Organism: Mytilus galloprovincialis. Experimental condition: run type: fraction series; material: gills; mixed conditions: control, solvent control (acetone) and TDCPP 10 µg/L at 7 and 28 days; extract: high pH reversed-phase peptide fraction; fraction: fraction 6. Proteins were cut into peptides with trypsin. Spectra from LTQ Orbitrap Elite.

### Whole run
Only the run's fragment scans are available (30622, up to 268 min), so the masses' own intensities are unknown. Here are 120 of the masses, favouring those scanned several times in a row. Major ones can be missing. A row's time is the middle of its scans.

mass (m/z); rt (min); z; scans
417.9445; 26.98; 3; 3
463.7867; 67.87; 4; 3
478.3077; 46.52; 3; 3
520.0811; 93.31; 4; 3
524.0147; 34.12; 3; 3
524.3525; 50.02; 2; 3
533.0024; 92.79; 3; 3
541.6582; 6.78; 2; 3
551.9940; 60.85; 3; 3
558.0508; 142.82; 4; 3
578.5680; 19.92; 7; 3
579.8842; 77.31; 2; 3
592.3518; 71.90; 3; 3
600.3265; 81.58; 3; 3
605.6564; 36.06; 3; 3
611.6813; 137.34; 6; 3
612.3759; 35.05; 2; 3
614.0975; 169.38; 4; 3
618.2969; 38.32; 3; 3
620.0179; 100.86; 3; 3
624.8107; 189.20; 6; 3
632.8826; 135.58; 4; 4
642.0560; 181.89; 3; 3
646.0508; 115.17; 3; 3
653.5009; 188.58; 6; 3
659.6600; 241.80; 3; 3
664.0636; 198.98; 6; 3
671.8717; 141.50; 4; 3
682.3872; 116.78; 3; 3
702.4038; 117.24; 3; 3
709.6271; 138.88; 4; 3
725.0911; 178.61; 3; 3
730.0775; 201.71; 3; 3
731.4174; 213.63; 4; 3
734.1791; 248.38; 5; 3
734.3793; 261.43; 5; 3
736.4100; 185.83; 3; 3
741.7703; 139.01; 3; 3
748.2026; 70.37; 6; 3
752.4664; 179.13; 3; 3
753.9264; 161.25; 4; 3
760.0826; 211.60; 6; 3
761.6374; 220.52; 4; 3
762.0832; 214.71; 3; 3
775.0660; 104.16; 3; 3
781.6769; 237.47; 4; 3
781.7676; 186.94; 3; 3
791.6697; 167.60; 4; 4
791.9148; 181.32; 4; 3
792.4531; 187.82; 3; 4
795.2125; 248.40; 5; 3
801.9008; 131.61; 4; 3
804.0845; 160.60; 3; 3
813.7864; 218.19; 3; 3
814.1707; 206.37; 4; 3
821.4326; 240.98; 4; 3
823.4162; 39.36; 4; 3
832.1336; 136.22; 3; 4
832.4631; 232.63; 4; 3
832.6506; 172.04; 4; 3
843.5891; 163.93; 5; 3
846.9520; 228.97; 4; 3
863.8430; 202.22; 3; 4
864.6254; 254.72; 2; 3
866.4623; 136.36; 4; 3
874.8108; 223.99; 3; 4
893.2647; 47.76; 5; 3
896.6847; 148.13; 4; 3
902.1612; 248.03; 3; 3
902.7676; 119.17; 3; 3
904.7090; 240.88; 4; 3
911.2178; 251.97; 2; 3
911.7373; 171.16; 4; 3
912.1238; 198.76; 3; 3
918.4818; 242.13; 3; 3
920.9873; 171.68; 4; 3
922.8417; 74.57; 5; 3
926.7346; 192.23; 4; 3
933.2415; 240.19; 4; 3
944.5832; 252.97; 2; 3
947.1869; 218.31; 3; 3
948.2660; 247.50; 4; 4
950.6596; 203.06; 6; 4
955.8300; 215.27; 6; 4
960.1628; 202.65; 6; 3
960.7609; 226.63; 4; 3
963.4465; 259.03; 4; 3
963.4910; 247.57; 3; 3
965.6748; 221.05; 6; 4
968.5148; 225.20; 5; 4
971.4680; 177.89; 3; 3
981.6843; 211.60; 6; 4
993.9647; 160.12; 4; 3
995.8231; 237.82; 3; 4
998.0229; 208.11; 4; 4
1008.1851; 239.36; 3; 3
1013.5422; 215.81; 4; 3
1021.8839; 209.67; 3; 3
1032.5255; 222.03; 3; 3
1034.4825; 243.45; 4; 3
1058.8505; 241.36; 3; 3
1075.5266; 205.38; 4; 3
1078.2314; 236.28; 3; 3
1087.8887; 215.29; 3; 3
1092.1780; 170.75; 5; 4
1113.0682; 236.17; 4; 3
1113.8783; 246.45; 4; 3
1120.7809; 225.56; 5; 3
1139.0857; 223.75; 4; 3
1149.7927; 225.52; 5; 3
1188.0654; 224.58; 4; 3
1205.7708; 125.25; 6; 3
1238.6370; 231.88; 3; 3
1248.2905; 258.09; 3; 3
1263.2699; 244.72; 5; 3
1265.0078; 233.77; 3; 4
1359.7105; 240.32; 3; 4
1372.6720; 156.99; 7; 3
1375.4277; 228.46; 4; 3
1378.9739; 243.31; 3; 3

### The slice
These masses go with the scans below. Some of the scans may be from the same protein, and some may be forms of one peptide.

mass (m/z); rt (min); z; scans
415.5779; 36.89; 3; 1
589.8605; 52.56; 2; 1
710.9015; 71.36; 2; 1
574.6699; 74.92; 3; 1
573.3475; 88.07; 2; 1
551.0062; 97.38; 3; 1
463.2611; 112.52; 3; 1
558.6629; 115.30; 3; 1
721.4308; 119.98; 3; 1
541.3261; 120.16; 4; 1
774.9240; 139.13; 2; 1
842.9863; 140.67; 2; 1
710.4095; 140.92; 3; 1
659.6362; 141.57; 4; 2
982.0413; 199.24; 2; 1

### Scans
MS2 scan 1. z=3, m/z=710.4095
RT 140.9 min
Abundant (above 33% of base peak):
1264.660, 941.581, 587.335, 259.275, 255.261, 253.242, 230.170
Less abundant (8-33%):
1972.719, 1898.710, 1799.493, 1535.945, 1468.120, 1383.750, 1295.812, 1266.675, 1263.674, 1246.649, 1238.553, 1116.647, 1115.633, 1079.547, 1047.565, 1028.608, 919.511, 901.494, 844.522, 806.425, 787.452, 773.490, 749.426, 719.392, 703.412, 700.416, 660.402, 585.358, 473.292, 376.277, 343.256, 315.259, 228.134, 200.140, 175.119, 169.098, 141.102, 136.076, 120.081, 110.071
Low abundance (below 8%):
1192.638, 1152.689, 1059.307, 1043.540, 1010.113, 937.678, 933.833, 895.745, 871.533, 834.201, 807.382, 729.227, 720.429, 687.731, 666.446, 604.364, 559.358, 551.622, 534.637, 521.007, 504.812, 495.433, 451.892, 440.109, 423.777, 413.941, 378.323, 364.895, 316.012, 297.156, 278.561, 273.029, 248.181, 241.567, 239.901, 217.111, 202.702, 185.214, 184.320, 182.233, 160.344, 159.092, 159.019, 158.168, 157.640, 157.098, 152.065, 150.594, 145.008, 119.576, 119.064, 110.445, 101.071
Candidate: DK[TMT6plex]NLSNLSSPAITSIALR
Confidence: 99%
Peaks accounted for: y1 = 175.119, cleaved tag = 230.170, b2 = 473.292, y5 = 559.358, b3 = 587.335, y6 = 660.402, b4 = 700.416, y7 = 773.490, b5 = 787.452, y8 = 844.522, b6 = 901.494, y9 = 941.581, y10 = 1028.608, y11 = 1115.633

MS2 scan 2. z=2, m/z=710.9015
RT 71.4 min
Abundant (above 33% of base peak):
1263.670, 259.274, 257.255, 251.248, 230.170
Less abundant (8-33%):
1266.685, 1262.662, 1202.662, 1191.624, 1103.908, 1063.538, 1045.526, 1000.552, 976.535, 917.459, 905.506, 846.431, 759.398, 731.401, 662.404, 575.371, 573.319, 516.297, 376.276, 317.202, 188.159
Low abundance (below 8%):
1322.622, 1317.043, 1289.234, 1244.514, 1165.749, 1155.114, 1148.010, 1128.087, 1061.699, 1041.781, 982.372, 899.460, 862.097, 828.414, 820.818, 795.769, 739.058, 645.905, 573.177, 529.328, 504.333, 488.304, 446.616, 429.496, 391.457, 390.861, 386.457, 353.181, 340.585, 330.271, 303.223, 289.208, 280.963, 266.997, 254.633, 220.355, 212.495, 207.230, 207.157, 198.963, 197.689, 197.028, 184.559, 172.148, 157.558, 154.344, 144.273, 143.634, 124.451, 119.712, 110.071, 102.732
Candidate: [TMT6plex]-SQAGWSAQK[TMT6plex]
Confidence: 99%
Peaks accounted for: cleaved tag = 230.170, a1 = 289.208, b1 = 317.202, y1 = 376.276, a3 = 488.304, y2 = 504.333, b3 = 516.297, b4 = 573.319, y3 = 575.371, y4 = 662.404, a5 = 731.401, b5 = 759.398, b6-H2O = 828.414, b6 = 846.431, b7-H2O = 899.460, y6 = 905.506, b7 = 917.459, y7 = 976.535, b8 = 1045.526

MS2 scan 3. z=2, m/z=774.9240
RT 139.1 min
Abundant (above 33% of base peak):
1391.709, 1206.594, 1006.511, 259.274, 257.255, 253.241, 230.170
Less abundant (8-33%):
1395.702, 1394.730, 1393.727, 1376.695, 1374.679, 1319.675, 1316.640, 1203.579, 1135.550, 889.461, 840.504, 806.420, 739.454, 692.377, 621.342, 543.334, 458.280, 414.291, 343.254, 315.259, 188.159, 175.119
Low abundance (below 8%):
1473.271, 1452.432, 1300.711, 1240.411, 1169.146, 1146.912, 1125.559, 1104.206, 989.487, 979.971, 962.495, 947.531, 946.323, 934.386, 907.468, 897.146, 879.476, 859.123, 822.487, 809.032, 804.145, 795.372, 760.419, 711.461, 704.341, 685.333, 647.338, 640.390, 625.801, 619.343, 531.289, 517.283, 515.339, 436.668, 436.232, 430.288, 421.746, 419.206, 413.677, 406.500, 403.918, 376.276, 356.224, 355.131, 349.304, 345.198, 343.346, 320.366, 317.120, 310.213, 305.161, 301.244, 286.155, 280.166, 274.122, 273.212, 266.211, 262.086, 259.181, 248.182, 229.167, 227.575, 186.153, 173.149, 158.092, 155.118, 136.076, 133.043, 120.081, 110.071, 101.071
Candidate: [TMT6plex]-LAEPVTC[Carbamidomethyl]LNFR
Confidence: 99%
Peaks accounted for: immonium F = 120.081, immonium C(cam) = 133.043, y1-NH3 = 158.092, y1 = 175.119, cleaved tag = 230.170, y2-NH3 = 305.161, a1 = 315.259, b1 = 343.254, b2 = 414.291, y3-NH3 = 419.206, y3 = 436.232, a3 = 515.339, b3 = 543.334, b4 = 640.390, internal PVTC[Carbamidomethyl]LN = 685.333, a5 = 711.461, b5 = 739.454, b6-H2O = 822.487, b6 = 840.504, y8-NH3 = 989.487, y8 = 1006.511, y9 = 1135.550, y10 = 1206.594

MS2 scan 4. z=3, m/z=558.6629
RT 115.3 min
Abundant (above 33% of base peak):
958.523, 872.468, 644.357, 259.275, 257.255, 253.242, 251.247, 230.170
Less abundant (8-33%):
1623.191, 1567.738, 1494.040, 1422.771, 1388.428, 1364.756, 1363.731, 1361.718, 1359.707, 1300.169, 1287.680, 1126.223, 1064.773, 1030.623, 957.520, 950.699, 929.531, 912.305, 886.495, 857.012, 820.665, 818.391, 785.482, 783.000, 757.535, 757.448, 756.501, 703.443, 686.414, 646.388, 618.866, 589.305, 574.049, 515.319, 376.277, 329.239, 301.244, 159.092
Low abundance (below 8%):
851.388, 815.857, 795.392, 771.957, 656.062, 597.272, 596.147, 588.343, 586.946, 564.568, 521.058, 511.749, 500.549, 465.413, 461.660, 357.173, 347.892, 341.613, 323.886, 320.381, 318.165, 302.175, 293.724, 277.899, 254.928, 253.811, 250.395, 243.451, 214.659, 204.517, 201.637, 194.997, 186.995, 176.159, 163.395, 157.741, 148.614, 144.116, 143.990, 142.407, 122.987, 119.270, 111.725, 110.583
Candidate: [TMT6plex]-VWELDVGNRK[TMT6plex]
Confidence: 99%
Peaks accounted for: immonium W = 159.092, cleaved tag = 230.170, a1 = 301.244, b1 = 329.239, y1 = 376.277, b2 = 515.319, b3 = 644.357, y4-NH3 = 686.414, y4 = 703.443, b4 = 757.448, y5-NH3 = 785.482, b5 = 872.468, y7 = 1030.623

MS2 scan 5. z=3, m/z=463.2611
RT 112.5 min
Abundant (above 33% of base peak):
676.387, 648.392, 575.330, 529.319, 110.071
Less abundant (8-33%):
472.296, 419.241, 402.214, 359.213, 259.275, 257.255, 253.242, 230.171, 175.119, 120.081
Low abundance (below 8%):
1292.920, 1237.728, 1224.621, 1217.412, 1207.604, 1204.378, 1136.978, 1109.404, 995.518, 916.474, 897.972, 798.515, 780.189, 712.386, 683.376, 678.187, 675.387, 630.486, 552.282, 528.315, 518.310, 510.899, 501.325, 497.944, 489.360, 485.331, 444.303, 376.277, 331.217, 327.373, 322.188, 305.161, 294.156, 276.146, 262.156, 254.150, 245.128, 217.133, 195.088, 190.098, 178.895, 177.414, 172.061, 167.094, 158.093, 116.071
Candidate: [TMT6plex]-ELGFHGVPFR
Confidence: 99%
Peaks accounted for: immonium H = 110.071, immonium F = 120.081, y1-NH3 = 158.093, internal HG-CO = 167.094, y1 = 175.119, internal HG = 195.088, internal PF-CO = 217.133, cleaved tag = 230.171, internal PF = 245.128, internal GVP = 254.150, internal HGV = 294.156, y2-NH3 = 305.161, y2 = 322.188, a1 = 331.217, b1 = 359.213, y3-NH3 = 402.214, y3 = 419.241, a2 = 444.303, b2 = 472.296, a3 = 501.325, y4 = 518.310, b3 = 529.319, y5 = 575.330, a4 = 648.392, b4 = 676.387, y6 = 712.386, y8 = 916.474

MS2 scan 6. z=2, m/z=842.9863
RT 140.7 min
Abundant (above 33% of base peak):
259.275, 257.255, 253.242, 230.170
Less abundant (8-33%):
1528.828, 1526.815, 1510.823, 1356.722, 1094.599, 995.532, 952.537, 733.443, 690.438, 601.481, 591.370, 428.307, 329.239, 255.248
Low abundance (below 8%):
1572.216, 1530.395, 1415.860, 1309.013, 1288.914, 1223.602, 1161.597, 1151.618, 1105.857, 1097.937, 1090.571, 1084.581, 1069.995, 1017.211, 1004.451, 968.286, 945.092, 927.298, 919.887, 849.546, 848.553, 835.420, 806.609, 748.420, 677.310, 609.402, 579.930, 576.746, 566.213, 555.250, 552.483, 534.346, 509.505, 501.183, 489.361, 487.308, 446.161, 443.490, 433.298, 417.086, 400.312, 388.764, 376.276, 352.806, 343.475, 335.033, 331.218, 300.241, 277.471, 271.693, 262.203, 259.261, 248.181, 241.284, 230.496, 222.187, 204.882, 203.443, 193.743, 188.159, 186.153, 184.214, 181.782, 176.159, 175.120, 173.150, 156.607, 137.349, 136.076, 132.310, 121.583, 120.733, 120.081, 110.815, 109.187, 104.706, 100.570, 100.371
Candidate: [TMT6plex]-VVYVFDAQTGK[TMT6plex]
Confidence: 99%
Peaks accounted for: immonium F = 120.081, immonium Y = 136.076, cleaved tag = 230.170, b1 = 329.239, y1 = 376.276, a2 = 400.312, b2 = 428.307, y2 = 433.298, y3 = 534.346, b3 = 591.370, b4 = 690.438, y5 = 733.443, b6 = 952.537, y7 = 995.532, y8 = 1094.599, b8 = 1151.618, y10 = 1356.722

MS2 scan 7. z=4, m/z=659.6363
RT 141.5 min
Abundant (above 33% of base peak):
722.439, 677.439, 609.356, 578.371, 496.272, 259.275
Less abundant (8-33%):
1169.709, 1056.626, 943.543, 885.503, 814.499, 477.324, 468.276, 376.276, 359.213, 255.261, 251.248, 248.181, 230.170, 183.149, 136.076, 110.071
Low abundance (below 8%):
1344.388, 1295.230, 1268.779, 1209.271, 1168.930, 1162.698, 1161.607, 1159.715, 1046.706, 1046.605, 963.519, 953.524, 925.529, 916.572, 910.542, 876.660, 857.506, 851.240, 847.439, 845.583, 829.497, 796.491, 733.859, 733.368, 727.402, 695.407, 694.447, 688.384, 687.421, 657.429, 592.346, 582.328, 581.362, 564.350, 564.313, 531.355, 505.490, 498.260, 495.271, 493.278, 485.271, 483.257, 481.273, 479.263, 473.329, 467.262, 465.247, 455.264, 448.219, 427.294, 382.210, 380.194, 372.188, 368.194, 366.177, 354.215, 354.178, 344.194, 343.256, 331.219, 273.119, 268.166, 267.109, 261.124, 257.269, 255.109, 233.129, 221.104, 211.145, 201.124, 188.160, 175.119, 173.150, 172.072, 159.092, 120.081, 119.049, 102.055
Candidate: [TMT6plex]-EHLIYPLGNTVIIEHVTTK[TMT6plex]
Confidence: 99%
Peaks accounted for: immonium E = 102.055, immonium H = 110.071, immonium Y = 136.076, internal GN = 172.072, internal PL-CO = 183.149, internal TV = 201.124, internal PL = 211.145, cleaved tag = 230.170, internal YP-CO = 233.129, internal GNT-H2O = 255.109, internal YP = 261.124, internal EH = 267.109, internal PLG = 268.166, internal GNT = 273.119, a1 = 331.219, b1 = 359.213, internal EHV = 366.177, internal GNTV = 372.188, y1 = 376.276, internal IEH = 380.194, internal PLGN = 382.210, internal TVII = 427.294, a2 = 468.276, y2 = 477.324, internal IEHV = 479.263, internal PLGNT = 483.257, internal IIEH = 493.278, b2 = 496.272, y3 = 578.371, a3 = 581.362, internal PLGNTV = 582.328, b3 = 609.356, y4 = 677.439, a4 = 694.447, b4 = 722.439, y5-H2O = 796.491, y5 = 814.499, a5 = 857.506, b5 = 885.503, y6-H2O = 925.529, y6 = 943.543, y7 = 1056.626, y8 = 1169.709, y9 = 1268.779

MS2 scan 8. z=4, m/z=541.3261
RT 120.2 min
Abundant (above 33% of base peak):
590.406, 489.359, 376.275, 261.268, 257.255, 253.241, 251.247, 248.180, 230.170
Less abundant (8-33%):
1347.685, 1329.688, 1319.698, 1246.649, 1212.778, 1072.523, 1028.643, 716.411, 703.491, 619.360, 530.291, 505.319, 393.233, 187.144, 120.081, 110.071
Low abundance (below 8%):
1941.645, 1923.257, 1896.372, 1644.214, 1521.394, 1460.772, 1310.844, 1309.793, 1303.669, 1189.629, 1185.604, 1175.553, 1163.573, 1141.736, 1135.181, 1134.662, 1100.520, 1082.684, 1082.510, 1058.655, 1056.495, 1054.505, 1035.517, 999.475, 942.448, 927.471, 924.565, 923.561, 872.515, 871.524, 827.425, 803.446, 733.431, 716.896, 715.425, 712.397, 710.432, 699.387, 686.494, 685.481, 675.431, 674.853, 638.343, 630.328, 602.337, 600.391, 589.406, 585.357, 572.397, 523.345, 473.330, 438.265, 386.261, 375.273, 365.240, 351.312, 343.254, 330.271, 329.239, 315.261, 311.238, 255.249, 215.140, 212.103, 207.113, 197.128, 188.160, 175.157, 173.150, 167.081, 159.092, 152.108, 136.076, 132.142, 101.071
Candidate: [TMT6plex]-VK[TMT6plex]VQDLAFSPNEK[TMT6plex]
Confidence: 99%
Peaks accounted for: immonium Q = 101.071, immonium F = 120.081, cleaved tag = 230.170, b1 = 329.239, y1 = 376.275, y2 = 505.319, y3-NH3 = 602.337, y3 = 619.360, b2 = 686.494, y4-NH3 = 699.387, b9-NH3²⁺ = 715.425, y4 = 716.411, y5 = 803.446, b5 = 1028.643, b6 = 1141.736, b7 = 1212.778

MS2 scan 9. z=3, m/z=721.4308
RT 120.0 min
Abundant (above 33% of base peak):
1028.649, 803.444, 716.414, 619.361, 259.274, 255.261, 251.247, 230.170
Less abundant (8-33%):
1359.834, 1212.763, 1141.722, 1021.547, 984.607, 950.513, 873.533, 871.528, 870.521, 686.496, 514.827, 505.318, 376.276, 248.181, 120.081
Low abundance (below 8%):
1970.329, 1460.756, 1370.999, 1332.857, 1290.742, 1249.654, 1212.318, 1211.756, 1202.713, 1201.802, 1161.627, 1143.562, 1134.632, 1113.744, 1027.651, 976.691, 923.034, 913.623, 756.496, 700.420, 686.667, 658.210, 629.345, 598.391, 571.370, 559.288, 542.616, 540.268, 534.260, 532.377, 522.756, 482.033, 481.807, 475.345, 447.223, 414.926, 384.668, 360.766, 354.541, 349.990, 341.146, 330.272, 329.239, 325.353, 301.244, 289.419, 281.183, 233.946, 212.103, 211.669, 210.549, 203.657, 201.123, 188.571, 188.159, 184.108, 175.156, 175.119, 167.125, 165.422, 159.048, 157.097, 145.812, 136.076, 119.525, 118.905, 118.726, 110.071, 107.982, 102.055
The same neutral mass as scan 8, at another charge and at about the same time. Shared peaks include that scan's b5, b6, b7, y1, y2, y3, y4 and y5.
Candidate: [TMT6plex]-VK[TMT6plex]VQDLAFSPNEK[TMT6plex]
Confidence: 99%
Peaks accounted for: immonium E = 102.055, immonium F = 120.081, cleaved tag = 230.170, a1 = 301.244, b1 = 329.239, internal PNE = 341.146, y1 = 376.276, internal DLAF = 447.223, y2 = 505.318, b5²⁺ = 514.827, b6²⁺ = 571.370, y3 = 619.361, b2 = 686.496, internal K[TMT6plex]VQD = 700.420, y4 = 716.414, y5 = 803.444, b4 = 913.623, y6 = 950.513, y7 = 1021.547, b5 = 1028.649, a6 = 1113.744, y8 = 1134.632, b6 = 1141.722, b7 = 1212.763, y9 = 1249.654, b8 = 1359.834

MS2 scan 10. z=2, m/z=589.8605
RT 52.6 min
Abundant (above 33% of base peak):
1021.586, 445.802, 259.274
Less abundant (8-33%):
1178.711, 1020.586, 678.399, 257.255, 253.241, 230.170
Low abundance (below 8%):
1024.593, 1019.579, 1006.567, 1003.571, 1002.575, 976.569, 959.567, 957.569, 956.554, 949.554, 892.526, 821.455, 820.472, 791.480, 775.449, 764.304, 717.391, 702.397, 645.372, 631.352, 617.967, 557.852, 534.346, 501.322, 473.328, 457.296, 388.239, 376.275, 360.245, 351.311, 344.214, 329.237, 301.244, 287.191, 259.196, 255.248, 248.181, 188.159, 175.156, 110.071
Candidate: [TMT6plex]-GTLSGGTK[TMT6plex]
Confidence: 90%
Peaks accounted for: cleaved tag = 230.170, a1 = 259.196, b1 = 287.191, a2 = 360.245, y1 = 376.275, b2 = 388.239, a3 = 473.328, b3 = 501.322, y3 = 534.346, b5 = 645.372, y5 = 678.399, b6 = 702.397, y6 = 791.480, y7 = 892.526, precursor = 1178.711

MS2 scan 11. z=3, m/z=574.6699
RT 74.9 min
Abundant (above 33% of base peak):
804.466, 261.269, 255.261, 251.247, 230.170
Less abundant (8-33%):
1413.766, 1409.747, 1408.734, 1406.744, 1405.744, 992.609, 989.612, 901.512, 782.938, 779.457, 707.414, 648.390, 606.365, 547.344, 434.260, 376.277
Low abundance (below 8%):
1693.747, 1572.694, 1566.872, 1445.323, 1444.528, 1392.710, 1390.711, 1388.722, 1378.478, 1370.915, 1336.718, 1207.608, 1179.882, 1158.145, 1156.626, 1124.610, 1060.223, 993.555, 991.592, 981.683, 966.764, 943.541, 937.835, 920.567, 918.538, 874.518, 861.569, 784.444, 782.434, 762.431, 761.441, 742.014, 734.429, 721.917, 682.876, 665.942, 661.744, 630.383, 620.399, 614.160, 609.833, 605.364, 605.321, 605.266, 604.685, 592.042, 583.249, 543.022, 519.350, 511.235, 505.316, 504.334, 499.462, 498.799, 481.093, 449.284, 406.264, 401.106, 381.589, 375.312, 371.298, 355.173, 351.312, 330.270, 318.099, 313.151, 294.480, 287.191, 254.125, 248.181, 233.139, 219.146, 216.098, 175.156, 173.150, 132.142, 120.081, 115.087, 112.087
Candidate: [TMT6plex]-GFITNRPTTEK[TMT6plex]
Confidence: 99%
Peaks accounted for: immonium R-NH3 = 112.087, immonium F = 120.081, cleaved tag = 230.170, b1 = 287.191, y1 = 376.277, a2 = 406.264, b2 = 434.260, y2 = 505.316, a3 = 519.350, b3 = 547.344, y3 = 606.365, a4 = 620.399, b4-H2O = 630.383, b4 = 648.390, y4 = 707.414, b5 = 762.431, y5 = 804.466, b6-NH3 = 901.512, b6 = 918.538, y6-NH3 = 943.541

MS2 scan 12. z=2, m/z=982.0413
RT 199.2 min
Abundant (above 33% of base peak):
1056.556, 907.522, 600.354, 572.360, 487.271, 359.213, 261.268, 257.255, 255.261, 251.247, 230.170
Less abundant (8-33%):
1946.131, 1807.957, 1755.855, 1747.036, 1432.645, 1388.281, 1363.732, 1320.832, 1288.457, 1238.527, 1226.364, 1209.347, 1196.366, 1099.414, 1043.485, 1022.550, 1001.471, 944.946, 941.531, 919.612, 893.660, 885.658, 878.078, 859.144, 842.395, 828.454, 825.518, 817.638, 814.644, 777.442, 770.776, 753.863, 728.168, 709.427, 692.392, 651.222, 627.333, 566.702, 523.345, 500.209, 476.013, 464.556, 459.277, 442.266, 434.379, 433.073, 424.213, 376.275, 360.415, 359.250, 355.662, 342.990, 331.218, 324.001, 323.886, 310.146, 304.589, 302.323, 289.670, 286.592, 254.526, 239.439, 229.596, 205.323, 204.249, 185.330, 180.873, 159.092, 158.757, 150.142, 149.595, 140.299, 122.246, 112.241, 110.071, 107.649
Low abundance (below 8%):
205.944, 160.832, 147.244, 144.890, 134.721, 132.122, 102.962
Candidate: [TMT6plex]-EQLPMIDPTWFK[TMT6plex]
Confidence: 99%
Peaks accounted for: immonium W = 159.092, cleaved tag = 230.170, a1 = 331.218, b1 = 359.213, y1-NH3 = 359.250, y1 = 376.275, a2 = 459.277, b2 = 487.271, y2 = 523.345, a3 = 572.360, b3 = 600.354, y3-NH3 = 692.392, y3 = 709.427, b5 = 828.454, y5 = 907.522, b6 = 941.531, y6 = 1022.550, b7 = 1056.556, y9 = 1363.732

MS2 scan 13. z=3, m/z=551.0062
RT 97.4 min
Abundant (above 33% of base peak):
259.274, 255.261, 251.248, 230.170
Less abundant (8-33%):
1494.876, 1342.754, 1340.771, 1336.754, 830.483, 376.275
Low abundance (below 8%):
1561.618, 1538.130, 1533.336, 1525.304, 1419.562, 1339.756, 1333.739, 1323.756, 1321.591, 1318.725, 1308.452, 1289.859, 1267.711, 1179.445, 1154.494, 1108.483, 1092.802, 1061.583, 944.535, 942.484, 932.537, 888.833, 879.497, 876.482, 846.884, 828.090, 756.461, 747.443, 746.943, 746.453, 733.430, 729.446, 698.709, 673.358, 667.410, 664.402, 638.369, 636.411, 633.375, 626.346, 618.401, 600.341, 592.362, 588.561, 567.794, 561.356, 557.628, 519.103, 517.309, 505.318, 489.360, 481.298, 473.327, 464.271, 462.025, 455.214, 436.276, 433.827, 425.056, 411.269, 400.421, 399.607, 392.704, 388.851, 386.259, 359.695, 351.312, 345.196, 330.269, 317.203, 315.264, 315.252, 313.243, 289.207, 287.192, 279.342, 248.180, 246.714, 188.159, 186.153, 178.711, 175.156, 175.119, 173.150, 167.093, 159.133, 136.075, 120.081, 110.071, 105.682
Candidate: [TMT6plex]-SFK[TMT6plex]PDELK[TMT6plex]
Confidence: 90%
Peaks accounted for: immonium F = 120.081, cleaved tag = 230.170, a1 = 289.207, b1 = 317.203, y1 = 376.275, b3²⁺ = 411.269, a2 = 436.276, b2 = 464.271, y2 = 489.360, b5²⁺ = 517.309, y3 = 618.401, b7²⁺ = 638.369, y4 = 733.430, y5 = 830.483

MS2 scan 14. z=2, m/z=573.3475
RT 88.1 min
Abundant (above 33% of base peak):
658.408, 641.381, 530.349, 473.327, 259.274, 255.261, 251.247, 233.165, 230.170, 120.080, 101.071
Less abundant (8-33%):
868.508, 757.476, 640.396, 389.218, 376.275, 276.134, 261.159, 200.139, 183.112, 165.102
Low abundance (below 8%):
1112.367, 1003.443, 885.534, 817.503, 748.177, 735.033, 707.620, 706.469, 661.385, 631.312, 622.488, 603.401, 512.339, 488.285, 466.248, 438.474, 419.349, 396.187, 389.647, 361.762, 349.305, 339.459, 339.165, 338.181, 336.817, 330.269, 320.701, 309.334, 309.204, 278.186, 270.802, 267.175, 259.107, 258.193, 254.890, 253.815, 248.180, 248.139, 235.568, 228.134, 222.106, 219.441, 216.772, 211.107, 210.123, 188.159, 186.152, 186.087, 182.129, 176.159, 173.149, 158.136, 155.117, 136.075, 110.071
Candidate: LFQVQGPK[TMT6plex]
Confidence: 99%
Peaks accounted for: immonium Q = 101.071, immonium F = 120.080, internal QG = 186.087, internal QV-CO = 200.139, internal QV = 228.134, cleaved tag = 230.170, a2 = 233.165, internal FQ-CO = 248.139, b2 = 261.159, internal FQ = 276.134, y1 = 376.275, b3 = 389.218, y2 = 473.327, b4 = 488.285, y3-H2O = 512.339, y3 = 530.349, y4-H2O = 640.396, y4-NH3 = 641.381, y4 = 658.408, y5 = 757.476, y6-NH3 = 868.508, y6 = 885.534

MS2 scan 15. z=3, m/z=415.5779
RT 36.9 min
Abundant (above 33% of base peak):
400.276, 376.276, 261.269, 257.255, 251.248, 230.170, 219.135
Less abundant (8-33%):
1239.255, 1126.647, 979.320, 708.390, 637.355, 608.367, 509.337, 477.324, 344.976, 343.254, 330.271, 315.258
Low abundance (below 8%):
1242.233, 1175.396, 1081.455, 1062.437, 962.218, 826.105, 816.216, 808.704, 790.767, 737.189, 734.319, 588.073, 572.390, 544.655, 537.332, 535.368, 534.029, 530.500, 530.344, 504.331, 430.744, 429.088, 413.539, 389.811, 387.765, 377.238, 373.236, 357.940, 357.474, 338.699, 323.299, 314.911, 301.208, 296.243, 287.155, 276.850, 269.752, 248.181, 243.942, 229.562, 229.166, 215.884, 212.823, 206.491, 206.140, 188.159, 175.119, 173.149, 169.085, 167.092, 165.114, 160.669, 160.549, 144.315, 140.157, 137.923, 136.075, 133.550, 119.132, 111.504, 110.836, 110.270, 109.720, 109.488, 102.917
Candidate: [TMT6plex]-LGHAC[Carbamidomethyl]TK[TMT6plex]
Confidence: 99%
Peaks accounted for: cleaved tag = 230.170, a1 = 315.258, b1 = 343.254, y1 = 376.276, b2 = 400.276, y2 = 477.324, a3 = 509.337, b3 = 537.332, b4 = 608.367, y3 = 637.355, y4 = 708.390

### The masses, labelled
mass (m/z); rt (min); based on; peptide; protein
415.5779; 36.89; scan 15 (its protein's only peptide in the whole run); [TMT6plex]-LGHAC[Carbamidomethyl]TK[TMT6plex]; Uncharacterized protein (A0A8B6BPA2) (rests on one peptide)
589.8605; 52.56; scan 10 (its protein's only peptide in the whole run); [TMT6plex]-GTLSGGTK[TMT6plex]; DOMON domain-containing protein (A0A8B6GSN1) (rests on one peptide)
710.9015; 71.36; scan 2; [TMT6plex]-SQAGWSAQK[TMT6plex]; General vesicular transport factor p115 (A0A8B6BYG9)
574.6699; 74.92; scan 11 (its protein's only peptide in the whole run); [TMT6plex]-GFITNRPTTEK[TMT6plex]; Tyrosine-protein kinase ephrin type A/B receptor-like domain-containing protein (A0A8B6FCM7) (rests on one peptide)
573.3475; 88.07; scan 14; LFQVQGPK[TMT6plex]; Cilia- and flagella-associated protein 52 (A0A8B6F1U6)
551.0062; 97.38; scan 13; [TMT6plex]-SFK[TMT6plex]PDELK[TMT6plex]; Uncharacterized protein (A0A8B6D2K8)
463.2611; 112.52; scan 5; [TMT6plex]-ELGFHGVPFR; FACT complex subunit (A0A8B6CNF8)
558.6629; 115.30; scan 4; [TMT6plex]-VWELDVGNRK[TMT6plex]; Cilia- and flagella-associated protein 52 (A0A8B6F1U6)
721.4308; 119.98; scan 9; [TMT6plex]-VK[TMT6plex]VQDLAFSPNEK[TMT6plex]; Cilia- and flagella-associated protein 52 (A0A8B6F1U6)
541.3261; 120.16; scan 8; [TMT6plex]-VK[TMT6plex]VQDLAFSPNEK[TMT6plex]; Cilia- and flagella-associated protein 52 (A0A8B6F1U6)
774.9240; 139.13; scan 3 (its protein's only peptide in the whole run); [TMT6plex]-LAEPVTC[Carbamidomethyl]LNFR; MOSC domain-containing protein (A0A8B6EAM6) (rests on one peptide)
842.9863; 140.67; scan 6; [TMT6plex]-VVYVFDAQTGK[TMT6plex]; Intraflagellar transport protein 80 (A0A8B6H8D9)
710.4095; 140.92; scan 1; DK[TMT6plex]NLSNLSSPAITSIALR; Cilia- and flagella-associated protein 52 (A0A8B6F1U6)
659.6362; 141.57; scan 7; [TMT6plex]-EHLIYPLGNTVIIEHVTTK[TMT6plex]; Cilia- and flagella-associated protein 52 (A0A8B6F1U6)
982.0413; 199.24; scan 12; [TMT6plex]-EQLPMIDPTWFK[TMT6plex]; Uncharacterized protein (A0A8B6D2K8)

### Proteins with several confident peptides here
- Scans 1, 4, 7, 8, 9 and 14: 5 peptides of Cilia- and flagella-associated protein 52 (MGAL_10B001366, A0A8B6F1U6). These scans cover residues 35-53, 110-122, 182-191, 238-245 and 297-314 of its 677 residues.
- Scans 12 and 13: 2 peptides of Uncharacterized protein (MGAL_10B045587, A0A8B6D2K8). These scans cover residues 199-206 and 243-254 of its 334 residues.